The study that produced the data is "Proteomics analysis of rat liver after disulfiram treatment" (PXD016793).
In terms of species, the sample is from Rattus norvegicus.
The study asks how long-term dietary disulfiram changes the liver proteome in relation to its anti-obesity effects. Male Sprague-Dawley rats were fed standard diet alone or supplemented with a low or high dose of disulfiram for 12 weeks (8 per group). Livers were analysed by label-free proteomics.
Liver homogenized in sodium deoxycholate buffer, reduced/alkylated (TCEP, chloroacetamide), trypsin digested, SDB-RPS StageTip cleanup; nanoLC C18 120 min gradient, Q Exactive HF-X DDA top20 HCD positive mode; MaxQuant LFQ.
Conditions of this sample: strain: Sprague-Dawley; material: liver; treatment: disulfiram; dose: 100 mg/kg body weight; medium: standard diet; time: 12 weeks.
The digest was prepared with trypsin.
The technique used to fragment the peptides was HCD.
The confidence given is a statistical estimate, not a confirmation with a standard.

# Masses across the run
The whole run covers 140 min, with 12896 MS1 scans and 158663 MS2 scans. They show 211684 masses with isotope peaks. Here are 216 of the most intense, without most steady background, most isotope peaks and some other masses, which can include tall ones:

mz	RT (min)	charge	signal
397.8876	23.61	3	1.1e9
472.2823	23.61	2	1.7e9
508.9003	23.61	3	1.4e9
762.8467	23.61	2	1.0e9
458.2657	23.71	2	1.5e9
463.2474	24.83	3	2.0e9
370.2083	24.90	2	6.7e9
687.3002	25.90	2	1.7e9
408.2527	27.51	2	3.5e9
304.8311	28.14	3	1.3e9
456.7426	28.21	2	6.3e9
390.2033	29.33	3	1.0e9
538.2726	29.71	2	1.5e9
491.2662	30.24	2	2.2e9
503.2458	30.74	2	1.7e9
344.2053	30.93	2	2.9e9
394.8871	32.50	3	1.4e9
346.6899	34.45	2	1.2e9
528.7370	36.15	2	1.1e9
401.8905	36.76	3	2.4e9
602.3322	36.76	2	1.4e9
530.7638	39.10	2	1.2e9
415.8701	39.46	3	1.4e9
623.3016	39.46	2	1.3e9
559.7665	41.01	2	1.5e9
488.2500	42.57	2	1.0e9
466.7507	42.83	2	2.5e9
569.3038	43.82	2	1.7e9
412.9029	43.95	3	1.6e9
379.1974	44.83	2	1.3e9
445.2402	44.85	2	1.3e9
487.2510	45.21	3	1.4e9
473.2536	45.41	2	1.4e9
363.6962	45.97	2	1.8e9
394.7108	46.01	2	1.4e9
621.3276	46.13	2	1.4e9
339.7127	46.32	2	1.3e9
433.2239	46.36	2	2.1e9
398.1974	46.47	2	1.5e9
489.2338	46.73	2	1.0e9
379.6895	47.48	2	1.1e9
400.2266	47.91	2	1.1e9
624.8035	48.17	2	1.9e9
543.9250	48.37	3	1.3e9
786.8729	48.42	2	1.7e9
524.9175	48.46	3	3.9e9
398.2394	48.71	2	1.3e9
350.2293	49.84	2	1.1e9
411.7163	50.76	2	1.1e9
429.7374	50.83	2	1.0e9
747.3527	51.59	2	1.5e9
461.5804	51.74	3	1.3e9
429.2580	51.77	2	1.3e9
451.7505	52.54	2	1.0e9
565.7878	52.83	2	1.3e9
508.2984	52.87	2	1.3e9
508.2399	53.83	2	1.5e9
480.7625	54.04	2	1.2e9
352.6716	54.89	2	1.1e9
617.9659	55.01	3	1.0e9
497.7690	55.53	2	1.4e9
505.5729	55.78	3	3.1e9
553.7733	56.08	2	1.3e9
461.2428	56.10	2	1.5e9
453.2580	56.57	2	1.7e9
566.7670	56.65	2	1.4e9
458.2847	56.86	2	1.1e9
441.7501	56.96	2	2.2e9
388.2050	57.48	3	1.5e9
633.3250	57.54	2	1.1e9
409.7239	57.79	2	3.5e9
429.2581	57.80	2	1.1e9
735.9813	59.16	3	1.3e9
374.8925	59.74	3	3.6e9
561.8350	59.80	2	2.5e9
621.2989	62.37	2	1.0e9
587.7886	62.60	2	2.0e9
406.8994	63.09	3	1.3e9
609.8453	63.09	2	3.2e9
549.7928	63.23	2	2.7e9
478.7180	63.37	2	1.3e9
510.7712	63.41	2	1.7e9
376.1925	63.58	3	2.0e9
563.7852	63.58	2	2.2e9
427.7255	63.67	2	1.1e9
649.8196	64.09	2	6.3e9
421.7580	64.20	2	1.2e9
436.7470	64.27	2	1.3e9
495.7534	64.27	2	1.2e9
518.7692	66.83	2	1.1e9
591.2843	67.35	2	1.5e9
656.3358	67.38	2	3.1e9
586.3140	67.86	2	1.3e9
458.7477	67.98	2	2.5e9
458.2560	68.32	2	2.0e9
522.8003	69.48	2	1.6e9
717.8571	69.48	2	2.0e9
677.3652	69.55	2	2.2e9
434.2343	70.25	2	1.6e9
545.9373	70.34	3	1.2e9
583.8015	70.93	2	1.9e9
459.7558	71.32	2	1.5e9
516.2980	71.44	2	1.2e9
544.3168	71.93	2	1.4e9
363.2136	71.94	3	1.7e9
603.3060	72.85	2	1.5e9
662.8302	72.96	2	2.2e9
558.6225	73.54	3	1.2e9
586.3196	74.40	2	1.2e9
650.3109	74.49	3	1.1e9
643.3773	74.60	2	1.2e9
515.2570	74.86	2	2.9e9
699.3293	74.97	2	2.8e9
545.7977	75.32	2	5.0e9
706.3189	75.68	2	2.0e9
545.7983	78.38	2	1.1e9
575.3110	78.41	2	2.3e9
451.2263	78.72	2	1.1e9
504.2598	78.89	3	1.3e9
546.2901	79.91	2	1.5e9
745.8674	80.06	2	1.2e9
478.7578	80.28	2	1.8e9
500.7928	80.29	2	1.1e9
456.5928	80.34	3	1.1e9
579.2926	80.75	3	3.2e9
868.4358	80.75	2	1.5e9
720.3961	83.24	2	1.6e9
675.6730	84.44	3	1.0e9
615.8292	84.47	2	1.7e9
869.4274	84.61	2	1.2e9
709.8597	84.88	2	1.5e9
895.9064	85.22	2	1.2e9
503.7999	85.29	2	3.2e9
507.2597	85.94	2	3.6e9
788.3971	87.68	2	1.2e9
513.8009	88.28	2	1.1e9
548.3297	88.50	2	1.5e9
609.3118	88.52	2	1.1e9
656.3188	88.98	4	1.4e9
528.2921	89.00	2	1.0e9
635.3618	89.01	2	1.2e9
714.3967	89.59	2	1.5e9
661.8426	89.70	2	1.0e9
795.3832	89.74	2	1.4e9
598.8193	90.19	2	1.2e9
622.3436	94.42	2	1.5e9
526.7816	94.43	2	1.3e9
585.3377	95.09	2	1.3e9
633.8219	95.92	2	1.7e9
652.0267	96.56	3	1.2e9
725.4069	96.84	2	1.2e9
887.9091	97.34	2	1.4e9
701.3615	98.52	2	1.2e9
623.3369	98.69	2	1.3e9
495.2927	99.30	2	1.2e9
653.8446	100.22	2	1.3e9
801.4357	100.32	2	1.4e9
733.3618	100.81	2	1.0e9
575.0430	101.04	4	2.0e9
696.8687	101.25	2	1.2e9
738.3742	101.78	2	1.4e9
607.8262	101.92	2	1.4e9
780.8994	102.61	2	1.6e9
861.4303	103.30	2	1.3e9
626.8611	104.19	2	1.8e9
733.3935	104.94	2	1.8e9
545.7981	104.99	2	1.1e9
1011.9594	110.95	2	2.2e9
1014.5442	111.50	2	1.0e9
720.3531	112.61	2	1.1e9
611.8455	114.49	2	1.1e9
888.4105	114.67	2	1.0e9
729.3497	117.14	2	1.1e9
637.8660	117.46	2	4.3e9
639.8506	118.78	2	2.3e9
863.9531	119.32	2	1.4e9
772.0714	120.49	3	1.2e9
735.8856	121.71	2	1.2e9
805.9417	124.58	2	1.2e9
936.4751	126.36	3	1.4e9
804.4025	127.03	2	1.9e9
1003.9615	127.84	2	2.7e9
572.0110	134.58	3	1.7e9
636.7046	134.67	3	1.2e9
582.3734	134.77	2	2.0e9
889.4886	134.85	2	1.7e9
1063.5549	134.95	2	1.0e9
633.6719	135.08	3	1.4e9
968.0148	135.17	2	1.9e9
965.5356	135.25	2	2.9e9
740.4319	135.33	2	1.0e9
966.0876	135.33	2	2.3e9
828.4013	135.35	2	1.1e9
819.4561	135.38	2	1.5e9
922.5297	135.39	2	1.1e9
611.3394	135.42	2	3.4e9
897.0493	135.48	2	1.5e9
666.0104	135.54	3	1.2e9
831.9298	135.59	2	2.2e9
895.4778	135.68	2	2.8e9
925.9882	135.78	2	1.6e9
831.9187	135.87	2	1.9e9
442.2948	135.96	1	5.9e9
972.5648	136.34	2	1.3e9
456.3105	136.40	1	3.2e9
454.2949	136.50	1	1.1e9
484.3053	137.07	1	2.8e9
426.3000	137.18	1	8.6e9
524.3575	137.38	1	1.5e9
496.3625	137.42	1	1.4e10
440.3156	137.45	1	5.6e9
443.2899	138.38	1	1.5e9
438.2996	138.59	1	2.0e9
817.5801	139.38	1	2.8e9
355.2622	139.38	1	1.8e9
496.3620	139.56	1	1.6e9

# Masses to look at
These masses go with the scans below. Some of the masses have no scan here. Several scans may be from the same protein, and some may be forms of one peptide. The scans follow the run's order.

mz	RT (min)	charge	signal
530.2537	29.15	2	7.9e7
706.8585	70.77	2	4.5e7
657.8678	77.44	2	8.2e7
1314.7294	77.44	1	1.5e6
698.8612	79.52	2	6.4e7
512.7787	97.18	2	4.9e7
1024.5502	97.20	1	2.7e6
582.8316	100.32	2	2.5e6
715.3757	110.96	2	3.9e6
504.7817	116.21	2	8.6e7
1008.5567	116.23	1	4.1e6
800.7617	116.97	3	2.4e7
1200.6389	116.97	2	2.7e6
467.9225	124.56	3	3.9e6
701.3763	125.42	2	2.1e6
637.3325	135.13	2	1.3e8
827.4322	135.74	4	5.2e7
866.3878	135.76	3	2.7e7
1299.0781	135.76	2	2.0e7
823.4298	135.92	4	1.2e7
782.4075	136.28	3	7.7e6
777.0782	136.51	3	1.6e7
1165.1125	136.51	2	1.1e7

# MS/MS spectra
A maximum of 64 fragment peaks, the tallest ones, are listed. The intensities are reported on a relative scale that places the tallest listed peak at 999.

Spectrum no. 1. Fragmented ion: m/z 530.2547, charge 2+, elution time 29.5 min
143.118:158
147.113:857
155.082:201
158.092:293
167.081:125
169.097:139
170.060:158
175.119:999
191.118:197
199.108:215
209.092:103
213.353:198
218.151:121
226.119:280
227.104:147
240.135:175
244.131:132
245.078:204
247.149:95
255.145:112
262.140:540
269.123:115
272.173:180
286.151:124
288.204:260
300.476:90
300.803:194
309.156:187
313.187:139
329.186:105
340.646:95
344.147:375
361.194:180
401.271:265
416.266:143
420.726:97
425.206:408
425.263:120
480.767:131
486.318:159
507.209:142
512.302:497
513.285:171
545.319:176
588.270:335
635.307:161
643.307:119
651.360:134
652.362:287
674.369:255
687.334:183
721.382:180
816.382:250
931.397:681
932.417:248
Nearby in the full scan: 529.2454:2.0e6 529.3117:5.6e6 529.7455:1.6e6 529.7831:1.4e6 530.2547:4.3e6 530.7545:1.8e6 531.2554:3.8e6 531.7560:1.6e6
Assignment: KDEVYYDK
Estimated confidence: almost certain, 99%
Protein: 11-beta-hydroxysteroid dehydrogenase 1 (Hsd11b1, P16232)
Fragment annotation: {"y1": 147.113, "y2": 262.140, "y3": 425.206, "y4": 588.270, "y5": 687.334, "y6": 816.382, "y7": 931.397, "b2": 244.131, "b5": 635.307, "b2-H2O": 226.119, "b2-NH3": 227.104, "b5-H2O 2+": 309.156, "internal DEV": 344.147, "internal DEVY": 507.209}

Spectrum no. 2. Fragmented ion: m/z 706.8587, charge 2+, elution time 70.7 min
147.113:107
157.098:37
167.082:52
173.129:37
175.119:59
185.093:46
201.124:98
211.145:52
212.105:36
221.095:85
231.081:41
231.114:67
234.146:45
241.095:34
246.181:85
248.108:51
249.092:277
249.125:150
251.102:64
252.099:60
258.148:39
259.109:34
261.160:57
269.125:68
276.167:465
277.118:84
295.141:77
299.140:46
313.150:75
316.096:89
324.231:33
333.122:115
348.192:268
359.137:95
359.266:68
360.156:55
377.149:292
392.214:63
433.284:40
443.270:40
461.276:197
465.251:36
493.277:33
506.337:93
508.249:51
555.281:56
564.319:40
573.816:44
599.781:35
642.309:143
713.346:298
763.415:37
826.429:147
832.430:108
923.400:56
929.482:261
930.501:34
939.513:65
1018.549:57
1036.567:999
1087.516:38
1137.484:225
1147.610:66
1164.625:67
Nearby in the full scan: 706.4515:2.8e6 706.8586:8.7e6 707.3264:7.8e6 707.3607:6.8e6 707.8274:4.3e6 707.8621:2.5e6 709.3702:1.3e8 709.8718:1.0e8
Assignment: M[+15.9949]TQPLIASYSASK
Estimated confidence: almost certain, 99%
Protein: 11-beta-hydroxysteroid dehydrogenase 1 (Hsd11b1, P16232)
Fragment annotation: {"y1": 147.113, "y2": 234.146, "y4": 392.214, "y5": 555.281, "y6": 642.309, "y7": 713.346, "y8": 826.429, "y9": 939.513, "y10": 1036.567, "y11": 1164.625, "b2": 249.092, "b3": 377.149, "y10-H2O": 1018.549, "y11-H2O 2+": 573.816, "b2-CH4SO": 185.093, "b2-H2O": 231.081, "b3-CH4SO": 313.150, "b3-H2O": 359.137, "a2": 221.095, "internal PL": 211.145, "internal SY": 251.102, "internal PLI": 324.231}

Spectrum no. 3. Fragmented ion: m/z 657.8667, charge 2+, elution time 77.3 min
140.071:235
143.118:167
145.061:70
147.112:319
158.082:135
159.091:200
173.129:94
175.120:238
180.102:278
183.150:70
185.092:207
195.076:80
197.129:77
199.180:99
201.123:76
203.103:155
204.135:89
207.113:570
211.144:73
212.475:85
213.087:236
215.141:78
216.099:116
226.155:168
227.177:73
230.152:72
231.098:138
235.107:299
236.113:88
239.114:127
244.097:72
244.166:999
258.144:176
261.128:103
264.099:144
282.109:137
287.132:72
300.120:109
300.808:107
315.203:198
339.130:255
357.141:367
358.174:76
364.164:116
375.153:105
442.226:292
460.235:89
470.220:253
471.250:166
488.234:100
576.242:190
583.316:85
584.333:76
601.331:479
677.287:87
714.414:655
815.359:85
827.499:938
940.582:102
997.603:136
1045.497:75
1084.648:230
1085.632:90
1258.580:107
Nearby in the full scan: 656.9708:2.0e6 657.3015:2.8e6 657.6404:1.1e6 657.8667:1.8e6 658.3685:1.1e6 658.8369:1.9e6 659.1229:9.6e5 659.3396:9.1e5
Assignment: ETSGIILSQAAPK
Estimated confidence: almost certain, 99%
Protein: 11-beta-hydroxysteroid dehydrogenase 1 (Hsd11b1, P16232)
Fragment annotation: {"y1": 147.112, "y2": 244.166, "y3": 315.203, "y8": 827.499, "y9": 940.582, "y10": 997.603, "y11": 1084.648, "b2": 231.098, "b4": 375.153, "b5": 488.234, "b7": 714.414, "y2-H2O": 226.155, "y12-H2O 2+": 584.333, "b2-H2O": 213.087, "b3-H2O": 300.120, "b4-H2O": 357.141, "b5-H2O": 470.220, "b6-H2O": 583.316, "a2": 203.103, "internal SG": 145.061, "internal LS-CO": 173.129, "internal II-CO": 199.180, "internal LS": 201.123, "internal SQ": 216.099, "internal II": 227.177, "internal SGI": 258.144, "internal SQAA": 358.174}

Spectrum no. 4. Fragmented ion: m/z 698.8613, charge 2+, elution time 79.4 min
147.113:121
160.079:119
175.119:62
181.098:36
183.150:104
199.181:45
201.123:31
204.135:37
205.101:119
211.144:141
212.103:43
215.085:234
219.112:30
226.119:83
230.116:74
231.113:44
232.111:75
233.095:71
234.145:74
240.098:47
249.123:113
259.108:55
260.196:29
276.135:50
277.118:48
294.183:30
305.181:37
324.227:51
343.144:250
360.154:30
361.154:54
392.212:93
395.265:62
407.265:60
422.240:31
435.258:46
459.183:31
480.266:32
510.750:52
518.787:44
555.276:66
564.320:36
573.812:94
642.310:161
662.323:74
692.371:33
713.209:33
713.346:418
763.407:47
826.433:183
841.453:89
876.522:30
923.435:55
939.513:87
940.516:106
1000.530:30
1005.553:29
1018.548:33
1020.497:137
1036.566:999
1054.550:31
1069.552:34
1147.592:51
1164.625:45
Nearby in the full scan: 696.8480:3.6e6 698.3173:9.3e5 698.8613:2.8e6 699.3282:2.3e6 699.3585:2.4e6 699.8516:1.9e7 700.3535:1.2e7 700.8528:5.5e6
Compared with scan 2, this peptide measures about 15.99 Da lighter. Recurring here: scan 2's y4, y5, y6, y7, y8, y9, y10 and y11. Shifted by that mass: scan 2's b2 to 233.095, b3 to 361.154.
Assignment: MTQPLIASYSASK
Estimated confidence: almost certain, 99%
Protein: 11-beta-hydroxysteroid dehydrogenase 1 (Hsd11b1, P16232)
Fragment annotation: {"y1": 147.113, "y2": 234.145, "y3": 305.181, "y4": 392.212, "y5": 555.276, "y6": 642.310, "y7": 713.346, "y8": 826.433, "y9": 939.513, "y10": 1036.566, "y10 2+": 518.787, "y11": 1164.625, "b2": 233.095, "b3": 361.154, "y10-H2O": 1018.548, "y11-NH3": 1147.592, "y11-H2O 2+": 573.812, "b2-H2O": 215.085, "b3-H2O": 343.144, "a2": 205.101, "internal PL-CO": 183.150, "internal PL": 211.144, "internal TQ-H2O": 212.103, "internal QP": 226.119, "internal TQ": 230.116, "internal PLI": 324.227, "internal PLIA": 395.265}
Further peaks fit a co-eluting peptide: EFTPC[+57.0215]AQAAFQK [z=2] - b2 277.118, y3 422.240, y6 692.371, y7 763.407, y8 923.435, y9 1020.497

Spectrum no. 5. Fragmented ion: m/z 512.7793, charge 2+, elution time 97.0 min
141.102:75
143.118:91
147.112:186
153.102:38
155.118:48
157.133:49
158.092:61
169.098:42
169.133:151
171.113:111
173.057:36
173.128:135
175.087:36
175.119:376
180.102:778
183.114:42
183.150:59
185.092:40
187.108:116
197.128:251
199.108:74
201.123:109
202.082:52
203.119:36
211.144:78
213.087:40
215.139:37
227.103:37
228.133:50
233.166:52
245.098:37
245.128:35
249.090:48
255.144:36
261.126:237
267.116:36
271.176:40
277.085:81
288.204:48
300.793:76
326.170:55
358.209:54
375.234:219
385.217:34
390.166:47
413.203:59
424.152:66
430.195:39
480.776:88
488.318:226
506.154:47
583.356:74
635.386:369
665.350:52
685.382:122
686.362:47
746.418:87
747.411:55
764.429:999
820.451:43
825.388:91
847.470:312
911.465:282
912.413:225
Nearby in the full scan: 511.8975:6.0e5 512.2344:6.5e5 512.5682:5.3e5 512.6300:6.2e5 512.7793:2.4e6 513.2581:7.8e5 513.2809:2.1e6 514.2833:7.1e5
Assignment: IM[+15.9949]EFLSLR
Estimated confidence: almost certain, 99%
Protein: 11-beta-hydroxysteroid dehydrogenase 1 (Hsd11b1, P16232)
Fragment annotation: {"y1": 175.119, "y2": 288.204, "y3": 375.234, "y4": 488.318, "y5": 635.386, "y6": 764.429, "y7": 911.465, "b2": 261.126, "b3": 390.166, "y1-NH3": 158.092, "y2-NH3": 271.176, "y3-NH3": 358.209, "y6-H2O": 746.418, "y7-CH4SO": 847.470, "b2-CH4SO": 197.128, "b3-CH4SO": 326.170, "precursor-CH4SO 2+": 480.776, "internal LS-CO": 173.128, "internal LS-H2O": 183.114, "internal LS": 201.123, "internal M[+15.9949]E-CO": 249.090, "internal M[+15.9949]E": 277.085, "internal M[+15.9949]EF": 424.152}

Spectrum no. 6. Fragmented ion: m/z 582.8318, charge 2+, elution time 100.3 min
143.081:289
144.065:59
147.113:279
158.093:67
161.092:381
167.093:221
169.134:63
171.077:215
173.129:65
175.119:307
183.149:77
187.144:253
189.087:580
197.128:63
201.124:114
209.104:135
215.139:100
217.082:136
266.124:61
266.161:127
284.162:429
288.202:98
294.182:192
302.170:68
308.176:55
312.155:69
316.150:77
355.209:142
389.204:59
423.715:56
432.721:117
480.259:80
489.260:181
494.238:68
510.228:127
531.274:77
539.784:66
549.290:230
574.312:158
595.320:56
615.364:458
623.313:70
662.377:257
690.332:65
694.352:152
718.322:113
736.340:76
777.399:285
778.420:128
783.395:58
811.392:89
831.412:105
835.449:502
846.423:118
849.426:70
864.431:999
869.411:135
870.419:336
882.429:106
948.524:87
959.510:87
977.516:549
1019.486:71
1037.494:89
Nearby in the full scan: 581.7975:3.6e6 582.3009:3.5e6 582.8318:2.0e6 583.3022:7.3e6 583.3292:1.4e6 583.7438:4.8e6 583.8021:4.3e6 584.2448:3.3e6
Assignment: RIMEFLSLR
Estimated confidence: about even, 55%
Close rivals: LTSSMLRTVR selected as M+1 [less likely, 5%]
Protein: 11-beta-hydroxysteroid dehydrogenase 1 (Hsd11b1, P16232), if the peptide is right
Fragment annotation, taking the likeliest candidate: {"y1": 175.119, "y2": 288.202, "y1-NH3": 158.093, "precursor-NH3 2+": 574.312}

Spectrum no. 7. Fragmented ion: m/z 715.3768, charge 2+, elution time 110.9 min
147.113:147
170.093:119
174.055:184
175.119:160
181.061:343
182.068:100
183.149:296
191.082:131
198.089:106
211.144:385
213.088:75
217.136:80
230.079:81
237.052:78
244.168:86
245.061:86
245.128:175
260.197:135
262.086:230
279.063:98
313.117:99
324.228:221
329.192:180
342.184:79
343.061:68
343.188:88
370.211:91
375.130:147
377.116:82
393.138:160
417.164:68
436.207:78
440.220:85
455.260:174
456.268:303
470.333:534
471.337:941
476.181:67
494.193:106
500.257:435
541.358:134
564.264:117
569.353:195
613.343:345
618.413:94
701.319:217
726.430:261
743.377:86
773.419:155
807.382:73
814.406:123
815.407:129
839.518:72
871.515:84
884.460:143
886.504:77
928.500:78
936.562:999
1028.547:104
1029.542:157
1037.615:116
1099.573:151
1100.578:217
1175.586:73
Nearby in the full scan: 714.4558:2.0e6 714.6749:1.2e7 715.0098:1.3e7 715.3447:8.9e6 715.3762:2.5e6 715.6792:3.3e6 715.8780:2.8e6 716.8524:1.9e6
Assignment: SSW[+31.9898]TPLLLGNPGR
Estimated confidence: highly likely, 85%
Protein: 11-beta-hydroxysteroid dehydrogenase 1 (Hsd11b1, P16232)
Fragment annotation: {"y1": 175.119, "y3": 329.192, "y5": 500.257, "y6": 613.343, "y7": 726.430, "y8": 839.518, "y9": 936.562, "y10": 1037.615, "b3": 393.138, "b4": 494.193, "b3-H2O": 375.130, "b4-H2O": 476.181, "internal PLL": 324.228}

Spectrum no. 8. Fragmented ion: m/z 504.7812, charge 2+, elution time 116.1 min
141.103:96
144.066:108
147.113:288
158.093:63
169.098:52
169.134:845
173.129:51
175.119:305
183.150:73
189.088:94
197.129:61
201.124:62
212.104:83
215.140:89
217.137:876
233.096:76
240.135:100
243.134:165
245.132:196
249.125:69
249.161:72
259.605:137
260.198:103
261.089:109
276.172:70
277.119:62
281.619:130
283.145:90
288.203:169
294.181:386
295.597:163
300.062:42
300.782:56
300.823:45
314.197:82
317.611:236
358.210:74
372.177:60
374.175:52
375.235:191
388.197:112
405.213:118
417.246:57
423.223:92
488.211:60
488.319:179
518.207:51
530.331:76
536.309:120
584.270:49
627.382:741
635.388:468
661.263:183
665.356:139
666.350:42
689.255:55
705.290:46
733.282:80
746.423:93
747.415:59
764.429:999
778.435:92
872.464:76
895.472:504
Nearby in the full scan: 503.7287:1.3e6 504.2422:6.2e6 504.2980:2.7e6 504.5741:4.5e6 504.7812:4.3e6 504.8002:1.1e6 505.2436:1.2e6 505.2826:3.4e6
Compared with scan 5, the neutral mass is about 16.00 Da lighter. The peaks in common include scan 5's y1, y2, y3, y4, y5 and y6. Shifted by that mass: scan 5's b2 to 245.132, b3 to 374.175, y7 to 895.472.
Assignment: IMEFLSLR
Estimated confidence: almost certain, 99%
Protein: 11-beta-hydroxysteroid dehydrogenase 1 (Hsd11b1, P16232)
Fragment annotation: {"y1": 175.119, "y2": 288.203, "y3": 375.235, "y4": 488.319, "y5": 635.388, "y6": 764.429, "y7": 895.472, "b2": 245.132, "b3": 374.175, "y1-NH3": 158.093, "y3-NH3": 358.210, "y6-H2O": 746.423, "a2": 217.137}

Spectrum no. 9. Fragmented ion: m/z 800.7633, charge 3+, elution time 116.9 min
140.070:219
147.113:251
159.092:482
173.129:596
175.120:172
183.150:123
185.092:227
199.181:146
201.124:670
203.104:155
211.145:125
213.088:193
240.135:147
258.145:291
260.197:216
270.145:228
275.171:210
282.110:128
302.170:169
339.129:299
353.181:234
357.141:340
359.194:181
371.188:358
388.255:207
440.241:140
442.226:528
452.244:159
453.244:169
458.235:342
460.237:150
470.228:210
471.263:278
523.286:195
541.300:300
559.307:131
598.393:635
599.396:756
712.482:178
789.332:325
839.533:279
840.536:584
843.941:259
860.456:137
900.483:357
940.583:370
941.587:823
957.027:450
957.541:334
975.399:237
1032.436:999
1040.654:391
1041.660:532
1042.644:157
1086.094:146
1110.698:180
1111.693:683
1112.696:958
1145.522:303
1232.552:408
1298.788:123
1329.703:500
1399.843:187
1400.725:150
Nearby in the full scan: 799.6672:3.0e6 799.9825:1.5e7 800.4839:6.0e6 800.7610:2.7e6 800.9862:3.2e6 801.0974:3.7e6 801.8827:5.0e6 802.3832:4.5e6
Assignment: ETSGIILSQAAPKEEC[+57.0215]ALEIIK
Estimated confidence: highly likely, 90%
Protein: 11-beta-hydroxysteroid dehydrogenase 1 (Hsd11b1, P16232)
Fragment annotation: {"y1": 147.113, "y2": 260.197, "y11": 1329.703, "y15 2+": 843.941, "y16 2+": 900.483, "y17 2+": 957.027, "b2-H2O": 213.088, "b4-H2O": 357.141, "b5-H2O": 470.228, "a2": 203.104}
Further peaks fit a co-eluting peptide: TVTSVAVTGALPIIQK [z=2] - b2 201.124, y2 275.171, b3 302.170, y3 388.255, b6 559.307, y5 598.393, y8 839.533, y9 940.583

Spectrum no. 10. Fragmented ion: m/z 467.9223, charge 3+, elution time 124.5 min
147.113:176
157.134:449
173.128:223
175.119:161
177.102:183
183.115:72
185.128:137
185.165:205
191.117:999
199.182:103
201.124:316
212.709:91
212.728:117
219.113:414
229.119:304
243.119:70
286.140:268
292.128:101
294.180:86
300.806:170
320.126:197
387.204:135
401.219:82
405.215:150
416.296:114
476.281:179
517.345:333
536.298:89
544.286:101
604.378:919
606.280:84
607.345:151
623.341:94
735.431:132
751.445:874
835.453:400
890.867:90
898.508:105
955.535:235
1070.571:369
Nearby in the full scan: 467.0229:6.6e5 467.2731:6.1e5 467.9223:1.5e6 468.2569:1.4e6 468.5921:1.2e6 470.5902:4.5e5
Assignment: FALDGFFSTIRK
Estimated confidence: almost certain, 99%
Protein: 11-beta-hydroxysteroid dehydrogenase 1 (Hsd11b1, P16232)
Fragment annotation: {"y1": 147.113, "y3": 416.296, "y4": 517.345, "y5": 604.378, "y6": 751.445, "y7": 898.508, "y8": 955.535, "y9": 1070.571, "b2": 219.113, "y5-NH3 2+": 294.180, "a2": 191.117, "internal AL-CO": 157.134, "internal AL": 185.128, "internal LD-CO": 201.124, "internal LD": 229.119, "internal LDG": 286.140, "internal DGF": 320.126}

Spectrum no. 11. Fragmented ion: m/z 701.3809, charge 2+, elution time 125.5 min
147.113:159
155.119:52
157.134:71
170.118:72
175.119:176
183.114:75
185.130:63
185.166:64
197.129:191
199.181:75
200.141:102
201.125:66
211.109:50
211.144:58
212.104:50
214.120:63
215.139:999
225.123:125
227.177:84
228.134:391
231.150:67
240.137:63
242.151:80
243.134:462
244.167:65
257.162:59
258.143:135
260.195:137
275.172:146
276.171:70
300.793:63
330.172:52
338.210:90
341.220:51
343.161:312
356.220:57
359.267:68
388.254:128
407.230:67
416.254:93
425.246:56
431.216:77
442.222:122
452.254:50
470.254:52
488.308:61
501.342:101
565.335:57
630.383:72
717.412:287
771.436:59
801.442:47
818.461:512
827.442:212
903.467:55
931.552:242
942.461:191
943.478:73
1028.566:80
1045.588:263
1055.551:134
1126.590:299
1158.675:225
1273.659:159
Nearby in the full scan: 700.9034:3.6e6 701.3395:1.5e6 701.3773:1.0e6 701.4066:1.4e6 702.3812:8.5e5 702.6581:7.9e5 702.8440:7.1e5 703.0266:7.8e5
Assignment: KFALDGFFSTIR
Estimated confidence: highly likely, 90%
Protein: 11-beta-hydroxysteroid dehydrogenase 1 (Hsd11b1, P16232)
Fragment annotation: {"y1": 175.119, "y7": 827.442, "y8": 942.461, "y9": 1055.551, "y10": 1126.590, "y11": 1273.659, "b2": 276.171}

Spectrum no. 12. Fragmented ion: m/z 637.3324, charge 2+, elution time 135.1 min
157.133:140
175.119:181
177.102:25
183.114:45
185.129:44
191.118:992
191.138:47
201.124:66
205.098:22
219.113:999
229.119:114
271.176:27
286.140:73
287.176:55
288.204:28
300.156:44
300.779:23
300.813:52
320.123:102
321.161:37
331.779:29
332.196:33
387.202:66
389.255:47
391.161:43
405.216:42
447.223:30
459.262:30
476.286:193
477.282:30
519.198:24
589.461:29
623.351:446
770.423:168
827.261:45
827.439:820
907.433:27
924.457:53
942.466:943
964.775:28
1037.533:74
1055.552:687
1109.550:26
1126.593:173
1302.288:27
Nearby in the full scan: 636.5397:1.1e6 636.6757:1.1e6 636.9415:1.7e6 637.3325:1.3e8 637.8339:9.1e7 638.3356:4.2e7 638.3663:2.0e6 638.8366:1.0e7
Relative to scan 10, this peptide measures about 128.09 Da lighter. Recurring here: scan 10's b2. Moved by the same mass: that scan's y3 to 288.204 (y2 here), y4 to 389.255 (y3 here), y5 to 476.286 (y4 here), y6 to 623.351 (y5 here), y7 to 770.423 (y6 here).
Assignment: FALDGFFSTIR
Estimated confidence: almost certain, 99%
Protein: 11-beta-hydroxysteroid dehydrogenase 1 (Hsd11b1, P16232)
Fragment annotation: {"y1": 175.119, "y2": 288.204, "y3": 389.255, "y4": 476.286, "y5": 623.351, "y6": 770.423, "y7": 827.439, "y8": 942.466, "y9": 1055.552, "y10": 1126.593, "b2": 219.113, "b3": 332.196, "b4": 447.223, "y2-NH3": 271.176, "y4-NH3": 459.262, "y7-H2O 2+": 405.216, "y8-H2O": 924.457, "y9-H2O": 1037.533, "y10-NH3": 1109.550, "a2": 191.118, "internal AL-CO": 157.133, "internal GF-CO": 177.102, "internal AL": 185.129, "internal LD-CO": 201.124, "internal GF": 205.098, "internal LD": 229.119, "internal LDG": 286.140, "internal ALD": 300.156, "internal DGF": 320.123}

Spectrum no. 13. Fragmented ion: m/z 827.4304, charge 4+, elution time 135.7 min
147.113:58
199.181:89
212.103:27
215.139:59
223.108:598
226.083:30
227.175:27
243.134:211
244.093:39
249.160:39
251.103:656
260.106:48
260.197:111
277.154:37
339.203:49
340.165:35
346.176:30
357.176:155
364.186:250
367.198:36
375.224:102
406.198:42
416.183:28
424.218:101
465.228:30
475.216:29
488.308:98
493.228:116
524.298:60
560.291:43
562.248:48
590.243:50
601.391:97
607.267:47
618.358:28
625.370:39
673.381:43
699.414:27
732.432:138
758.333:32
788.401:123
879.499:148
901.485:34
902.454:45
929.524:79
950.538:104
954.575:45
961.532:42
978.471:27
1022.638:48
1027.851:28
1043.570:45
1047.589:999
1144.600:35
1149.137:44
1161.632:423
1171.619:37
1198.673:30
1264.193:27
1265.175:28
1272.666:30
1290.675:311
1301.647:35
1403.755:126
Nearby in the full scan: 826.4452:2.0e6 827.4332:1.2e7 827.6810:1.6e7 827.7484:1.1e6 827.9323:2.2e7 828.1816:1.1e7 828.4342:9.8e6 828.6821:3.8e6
Assignment: LLGGLDMLILNHITQTTM[+15.9949]SLFHDDIHSVR
Estimated confidence: less likely, 35%
Close rivals: LLGGLDM[+15.9949]LILNHITQTTMSLFHDDIHSVR [less likely, 25%]
Protein: 11-beta-hydroxysteroid dehydrogenase 1 (Hsd11b1, P16232), if the peptide is right
Fragment annotation, taking the likeliest candidate: {"y8": 978.471, "b2": 227.175, "a2": 199.181}

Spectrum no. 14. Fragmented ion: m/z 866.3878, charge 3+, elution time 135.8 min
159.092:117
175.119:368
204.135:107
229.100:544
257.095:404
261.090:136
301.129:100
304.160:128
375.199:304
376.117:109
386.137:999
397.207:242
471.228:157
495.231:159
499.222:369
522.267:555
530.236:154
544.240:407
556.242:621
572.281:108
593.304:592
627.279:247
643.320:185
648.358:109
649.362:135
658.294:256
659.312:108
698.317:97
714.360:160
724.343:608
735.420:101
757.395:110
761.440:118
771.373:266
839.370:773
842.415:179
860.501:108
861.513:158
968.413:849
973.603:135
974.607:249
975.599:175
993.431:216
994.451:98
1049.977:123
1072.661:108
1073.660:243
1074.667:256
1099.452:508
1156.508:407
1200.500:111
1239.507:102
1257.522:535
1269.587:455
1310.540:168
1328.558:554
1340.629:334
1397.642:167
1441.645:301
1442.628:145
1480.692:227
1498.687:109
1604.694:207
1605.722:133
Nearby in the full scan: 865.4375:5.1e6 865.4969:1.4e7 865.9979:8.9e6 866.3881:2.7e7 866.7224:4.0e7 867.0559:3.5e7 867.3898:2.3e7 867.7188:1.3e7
Assignment: C[+39.9949]LELGAASAHYIAGTMEDMAFAER
Estimated confidence: more likely than not, 75%
Protein: 11-beta-hydroxysteroid dehydrogenase 1 (Hsd11b1, P16232), if the peptide is right
Fragment annotation: {"y1": 175.119, "y2": 304.160, "y3": 375.199, "y4": 522.267, "y5": 593.304, "y6": 724.343, "y7": 839.370, "y8": 968.413, "y9": 1099.452, "y10": 1200.500, "y11": 1257.522, "y12": 1328.558, "y13": 1441.645, "y14": 1604.694, "y20 2+": 1049.977, "b2": 257.095, "b3": 386.137, "b4": 499.222, "b5": 556.242, "b6": 627.279, "b7": 698.317, "b11": 1156.508, "b12": 1269.587, "b13": 1340.629, "b14": 1397.642, "b15": 1498.687, "y11-H2O": 1239.507, "y12-H2O": 1310.540, "b15-H2O": 1480.692, "a2": 229.100, "a4": 471.228, "internal ME": 261.090, "internal HY": 301.129, "internal MED": 376.117}

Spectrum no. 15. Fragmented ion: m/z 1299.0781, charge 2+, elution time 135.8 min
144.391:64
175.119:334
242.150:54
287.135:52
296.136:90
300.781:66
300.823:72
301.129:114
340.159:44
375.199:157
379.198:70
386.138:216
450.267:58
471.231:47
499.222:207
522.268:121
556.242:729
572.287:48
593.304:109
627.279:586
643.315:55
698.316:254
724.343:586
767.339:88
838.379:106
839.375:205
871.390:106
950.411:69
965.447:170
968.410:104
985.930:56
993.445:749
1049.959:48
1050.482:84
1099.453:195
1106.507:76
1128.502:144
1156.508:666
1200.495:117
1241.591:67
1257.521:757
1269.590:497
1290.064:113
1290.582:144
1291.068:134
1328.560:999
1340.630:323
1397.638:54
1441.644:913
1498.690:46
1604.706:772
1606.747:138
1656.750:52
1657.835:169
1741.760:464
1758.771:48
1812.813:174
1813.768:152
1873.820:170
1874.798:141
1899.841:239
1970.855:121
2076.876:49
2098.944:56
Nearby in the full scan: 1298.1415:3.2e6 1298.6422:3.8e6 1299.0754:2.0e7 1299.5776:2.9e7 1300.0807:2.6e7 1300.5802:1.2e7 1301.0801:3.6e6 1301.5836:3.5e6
Assignment: C[+39.9949]LELGAASAHYIAGTMEDMAFAER
Estimated confidence: more likely than not, 70%
Protein: 11-beta-hydroxysteroid dehydrogenase 1 (Hsd11b1, P16232), if the peptide is right
Fragment annotation: {"y1": 175.119, "y3": 375.199, "y4": 522.268, "y5": 593.304, "y6": 724.343, "y7": 839.375, "y8": 968.410, "y9": 1099.453, "y10": 1200.495, "y11": 1257.521, "y12": 1328.560, "y13": 1441.644, "y14": 1604.706, "y15": 1741.760, "y15 2+": 871.390, "y16": 1812.813, "y17": 1899.841, "y17 2+": 950.411, "y18": 1970.855, "y18 2+": 985.930, "y20": 2098.944, "y20 2+": 1049.959, "y21 2+": 1106.507, "b3": 386.138, "b4": 499.222, "b5": 556.242, "b6": 627.279, "b7": 698.316, "b10": 993.445, "b11": 1156.508, "b12": 1269.590, "b13": 1340.630, "b14": 1397.638, "b15": 1498.690, "b17": 1758.771, "b18": 1873.820, "y2-NH3": 287.135, "b8-H2O": 767.339, "b9-H2O": 838.379, "a10": 965.447, "a12": 1241.591, "precursor-H2O 2+": 1290.064, "internal LGA": 242.150, "internal SAH": 296.136, "internal HY": 301.129}

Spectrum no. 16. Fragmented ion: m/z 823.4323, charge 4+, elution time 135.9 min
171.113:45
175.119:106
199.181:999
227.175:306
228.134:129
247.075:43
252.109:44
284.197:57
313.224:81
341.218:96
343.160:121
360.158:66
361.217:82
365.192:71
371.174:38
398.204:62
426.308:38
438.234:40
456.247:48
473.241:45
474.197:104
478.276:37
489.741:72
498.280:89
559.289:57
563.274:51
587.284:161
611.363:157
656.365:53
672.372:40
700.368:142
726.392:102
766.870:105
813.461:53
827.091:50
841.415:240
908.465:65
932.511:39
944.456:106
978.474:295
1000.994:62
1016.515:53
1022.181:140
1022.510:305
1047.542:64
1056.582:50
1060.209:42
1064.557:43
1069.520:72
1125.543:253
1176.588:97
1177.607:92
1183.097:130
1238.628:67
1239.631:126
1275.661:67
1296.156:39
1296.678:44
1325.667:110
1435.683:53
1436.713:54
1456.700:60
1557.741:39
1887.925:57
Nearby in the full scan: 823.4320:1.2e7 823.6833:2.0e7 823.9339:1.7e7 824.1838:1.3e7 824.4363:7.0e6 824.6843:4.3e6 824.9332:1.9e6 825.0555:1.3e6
Assignment: LLGGLDMLILNHITQTTMSLFHDDIHSVR
Estimated confidence: almost certain, 98%
Protein: 11-beta-hydroxysteroid dehydrogenase 1 (Hsd11b1, P16232)
Fragment annotation: {"y1": 175.119, "y3": 361.217, "y4": 498.280, "y5": 611.363, "y6": 726.392, "y7": 841.415, "y8": 978.474, "y8 2+": 489.741, "y9": 1125.543, "y9 2+": 563.274, "y10": 1238.628, "y11": 1325.667, "y12": 1456.700, "y13": 1557.741, "y16 2+": 944.456, "y17 2+": 1000.994, "y18 2+": 1069.520, "y20 2+": 1183.097, "y21 2+": 1239.631, "y27 3+": 1022.181, "b2": 227.175, "b3": 284.197, "b4": 341.218, "b7": 700.368, "b8": 813.461, "a2": 199.181, "a4": 313.224, "a7": 672.372, "internal LG": 171.113, "internal LN": 228.134, "internal DM": 247.075, "internal NH": 252.109, "internal GGLD": 343.160, "internal LDM": 360.158, "internal LNH": 365.192, "internal LDML": 473.241, "internal ILNH": 478.276, "y27 3+ isotope": 1022.510}

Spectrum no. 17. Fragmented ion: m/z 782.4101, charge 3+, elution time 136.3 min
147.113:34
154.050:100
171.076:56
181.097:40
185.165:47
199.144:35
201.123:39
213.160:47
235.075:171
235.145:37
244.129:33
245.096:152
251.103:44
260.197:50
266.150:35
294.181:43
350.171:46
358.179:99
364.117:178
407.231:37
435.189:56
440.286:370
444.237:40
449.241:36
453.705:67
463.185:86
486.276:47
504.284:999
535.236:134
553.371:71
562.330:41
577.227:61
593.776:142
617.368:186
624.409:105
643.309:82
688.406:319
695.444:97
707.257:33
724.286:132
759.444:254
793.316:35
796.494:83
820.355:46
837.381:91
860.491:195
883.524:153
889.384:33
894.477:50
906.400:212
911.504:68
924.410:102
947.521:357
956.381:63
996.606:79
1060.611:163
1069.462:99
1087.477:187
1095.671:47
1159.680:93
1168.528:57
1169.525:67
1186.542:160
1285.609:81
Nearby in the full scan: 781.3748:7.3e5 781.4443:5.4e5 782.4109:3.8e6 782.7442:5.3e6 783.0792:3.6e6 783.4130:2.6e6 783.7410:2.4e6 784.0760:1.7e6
Assignment: SM[+15.9949]EVNFLSYVVLSTAALPM[+15.9949]LK
Estimated confidence: almost certain, 99%
Protein: 11-beta-hydroxysteroid dehydrogenase 1 (Hsd11b1, P16232)
Fragment annotation: {"y1": 147.113, "y2": 260.197, "y3": 407.231, "y4": 504.284, "y5": 617.368, "y6": 688.406, "y7": 759.444, "y8": 860.491, "y9": 947.521, "y10": 1060.611, "y11": 1159.680, "b2": 235.075, "b3": 364.117, "b4": 463.185, "b5": 577.227, "b7": 837.381, "b8": 924.410, "b9": 1087.477, "b10": 1186.542, "b11": 1285.609, "y4-CH4SO": 440.286, "y4-H2O": 486.276, "y4-NH3 2+": 244.129, "y5-CH4SO": 553.371, "y6-CH4SO": 624.409, "y7-CH4SO": 695.444, "y8-CH4SO": 796.494, "y9-CH4SO": 883.524, "y10-CH4SO": 996.606, "y11-CH4SO": 1095.671, "b2-CH4SO": 171.076, "b7-NH3": 820.355, "b8-H2O": 906.400, "b9-H2O": 1069.462, "b10-H2O": 1168.528, "b10-NH3": 1169.525, "a4": 435.189, "internal VL-CO": 185.165, "internal VV": 199.144, "internal LS": 201.123, "internal VL": 213.160, "internal PM[+15.9949]": 245.096, "internal SY": 251.103, "internal SYV": 350.171, "internal LPM[+15.9949]": 358.179, "internal SYVV": 449.241}

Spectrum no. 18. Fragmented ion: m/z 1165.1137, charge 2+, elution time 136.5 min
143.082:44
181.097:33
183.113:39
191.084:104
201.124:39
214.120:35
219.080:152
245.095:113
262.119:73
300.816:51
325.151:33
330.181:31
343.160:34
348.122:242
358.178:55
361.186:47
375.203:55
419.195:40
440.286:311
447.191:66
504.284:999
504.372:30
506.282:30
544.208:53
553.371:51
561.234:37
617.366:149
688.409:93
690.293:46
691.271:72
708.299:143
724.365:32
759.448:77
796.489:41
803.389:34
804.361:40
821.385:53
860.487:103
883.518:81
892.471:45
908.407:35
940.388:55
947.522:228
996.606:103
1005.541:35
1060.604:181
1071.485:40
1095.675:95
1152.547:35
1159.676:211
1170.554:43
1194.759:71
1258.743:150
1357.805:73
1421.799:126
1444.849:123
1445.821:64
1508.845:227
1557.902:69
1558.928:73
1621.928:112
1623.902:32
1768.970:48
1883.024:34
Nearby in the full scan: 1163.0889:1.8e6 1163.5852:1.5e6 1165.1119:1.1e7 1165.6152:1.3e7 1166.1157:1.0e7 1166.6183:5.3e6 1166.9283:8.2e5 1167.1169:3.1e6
Compared with scan 17, this peptide measures about 16.00 Da lighter. Recurring here: scan 17's y4, y5, y6, y7, y8, y9, y10 and y11. Shifted by that mass: that scan's b2 to 219.080, b3 to 348.122, b4 to 447.191, b5 to 561.234, b7 to 821.385.
Assignment: SMEVNFLSYVVLSTAALPM[+15.9949]LK
Estimated confidence: almost certain, 99%
Protein: 11-beta-hydroxysteroid dehydrogenase 1 (Hsd11b1, P16232)
Fragment annotation: {"y4": 504.284, "y5": 617.366, "y6": 688.409, "y7": 759.448, "y8": 860.487, "y9": 947.522, "y10": 1060.604, "y11": 1159.676, "y12": 1258.743, "y13": 1421.799, "y14": 1508.845, "y15": 1621.928, "y16": 1768.970, "y17": 1883.024, "b2": 219.080, "b3": 348.122, "b4": 447.191, "b5": 561.234, "b6": 708.299, "b7": 821.385, "b8": 908.407, "b9": 1071.485, "b10": 1170.554, "y4-CH4SO": 440.286, "y5-CH4SO": 553.371, "y8-CH4SO": 796.489, "y9-CH4SO": 883.518, "y10-CH4SO": 996.606, "y11-CH4SO": 1095.675, "y13-CH4SO": 1357.805, "b5-NH3": 544.208, "b6-H2O": 690.293, "b6-NH3": 691.271, "b7-H2O": 803.389, "b7-NH3": 804.361, "b10-H2O": 1152.547, "a2": 191.084, "a4": 419.195, "internal AA": 143.082, "internal LS-H2O": 183.113, "internal LS": 201.124, "internal VN": 214.120, "internal PM[+15.9949]": 245.095, "internal NF": 262.119, "internal EVN-H2O": 325.151, "internal EVN": 343.160, "internal LPM[+15.9949]": 358.178, "internal VNF": 361.186, "internal NFL": 375.203}

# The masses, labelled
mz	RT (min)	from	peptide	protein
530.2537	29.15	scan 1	KDEVYYDK	Hsd11b1
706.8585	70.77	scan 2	M[+15.9949]TQPLIASYSASK	Hsd11b1
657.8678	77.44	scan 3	ETSGIILSQAAPK	Hsd11b1
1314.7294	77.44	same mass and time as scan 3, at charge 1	ETSGIILSQAAPK	Hsd11b1
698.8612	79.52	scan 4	MTQPLIASYSASK	Hsd11b1
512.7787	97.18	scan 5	IM[+15.9949]EFLSLR	Hsd11b1
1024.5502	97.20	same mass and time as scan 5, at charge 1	IM[+15.9949]EFLSLR	Hsd11b1
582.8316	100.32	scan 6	RIMEFLSLR (uncertain)	Hsd11b1, if the peptide is right
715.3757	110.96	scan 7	SSW[+31.9898]TPLLLGNPGR	Hsd11b1
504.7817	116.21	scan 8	IMEFLSLR	Hsd11b1
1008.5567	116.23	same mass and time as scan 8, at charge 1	IMEFLSLR	Hsd11b1
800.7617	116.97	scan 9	ETSGIILSQAAPKEEC[+57.0215]ALEIIK	Hsd11b1
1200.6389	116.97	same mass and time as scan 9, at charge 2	ETSGIILSQAAPKEEC[+57.0215]ALEIIK	Hsd11b1
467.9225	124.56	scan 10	FALDGFFSTIRK	Hsd11b1
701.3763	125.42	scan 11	KFALDGFFSTIR	Hsd11b1
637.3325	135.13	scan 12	FALDGFFSTIR	Hsd11b1
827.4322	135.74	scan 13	LLGGLDMLILNHITQTTM[+15.9949]SLFHDDIHSVR (only a guess)	Hsd11b1, if the peptide is right
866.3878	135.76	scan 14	C[+39.9949]LELGAASAHYIAGTMEDMAFAER (uncertain)	Hsd11b1, if the peptide is right
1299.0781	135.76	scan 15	C[+39.9949]LELGAASAHYIAGTMEDMAFAER (uncertain)	Hsd11b1, if the peptide is right
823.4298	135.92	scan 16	LLGGLDMLILNHITQTTMSLFHDDIHSVR	Hsd11b1
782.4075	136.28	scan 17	SM[+15.9949]EVNFLSYVVLSTAALPM[+15.9949]LK	Hsd11b1
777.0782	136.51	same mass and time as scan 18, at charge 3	SMEVNFLSYVVLSTAALPM[+15.9949]LK	Hsd11b1
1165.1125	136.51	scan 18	SMEVNFLSYVVLSTAALPM[+15.9949]LK	Hsd11b1

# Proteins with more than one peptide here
- Scans 1, 2, 3, 4, 5, 7, 8, 9, 10, 11, 12, 16, 17 and 18: 11 peptides of 11-beta-hydroxysteroid dehydrogenase 1 (Hsd11b1, P16232). These scans cover residues 105-133, 135-155, 171-195, 222-243, 249-269 and 271-278 of its 288 residues. Scans 6, 13, 14 and 15 may belong here too.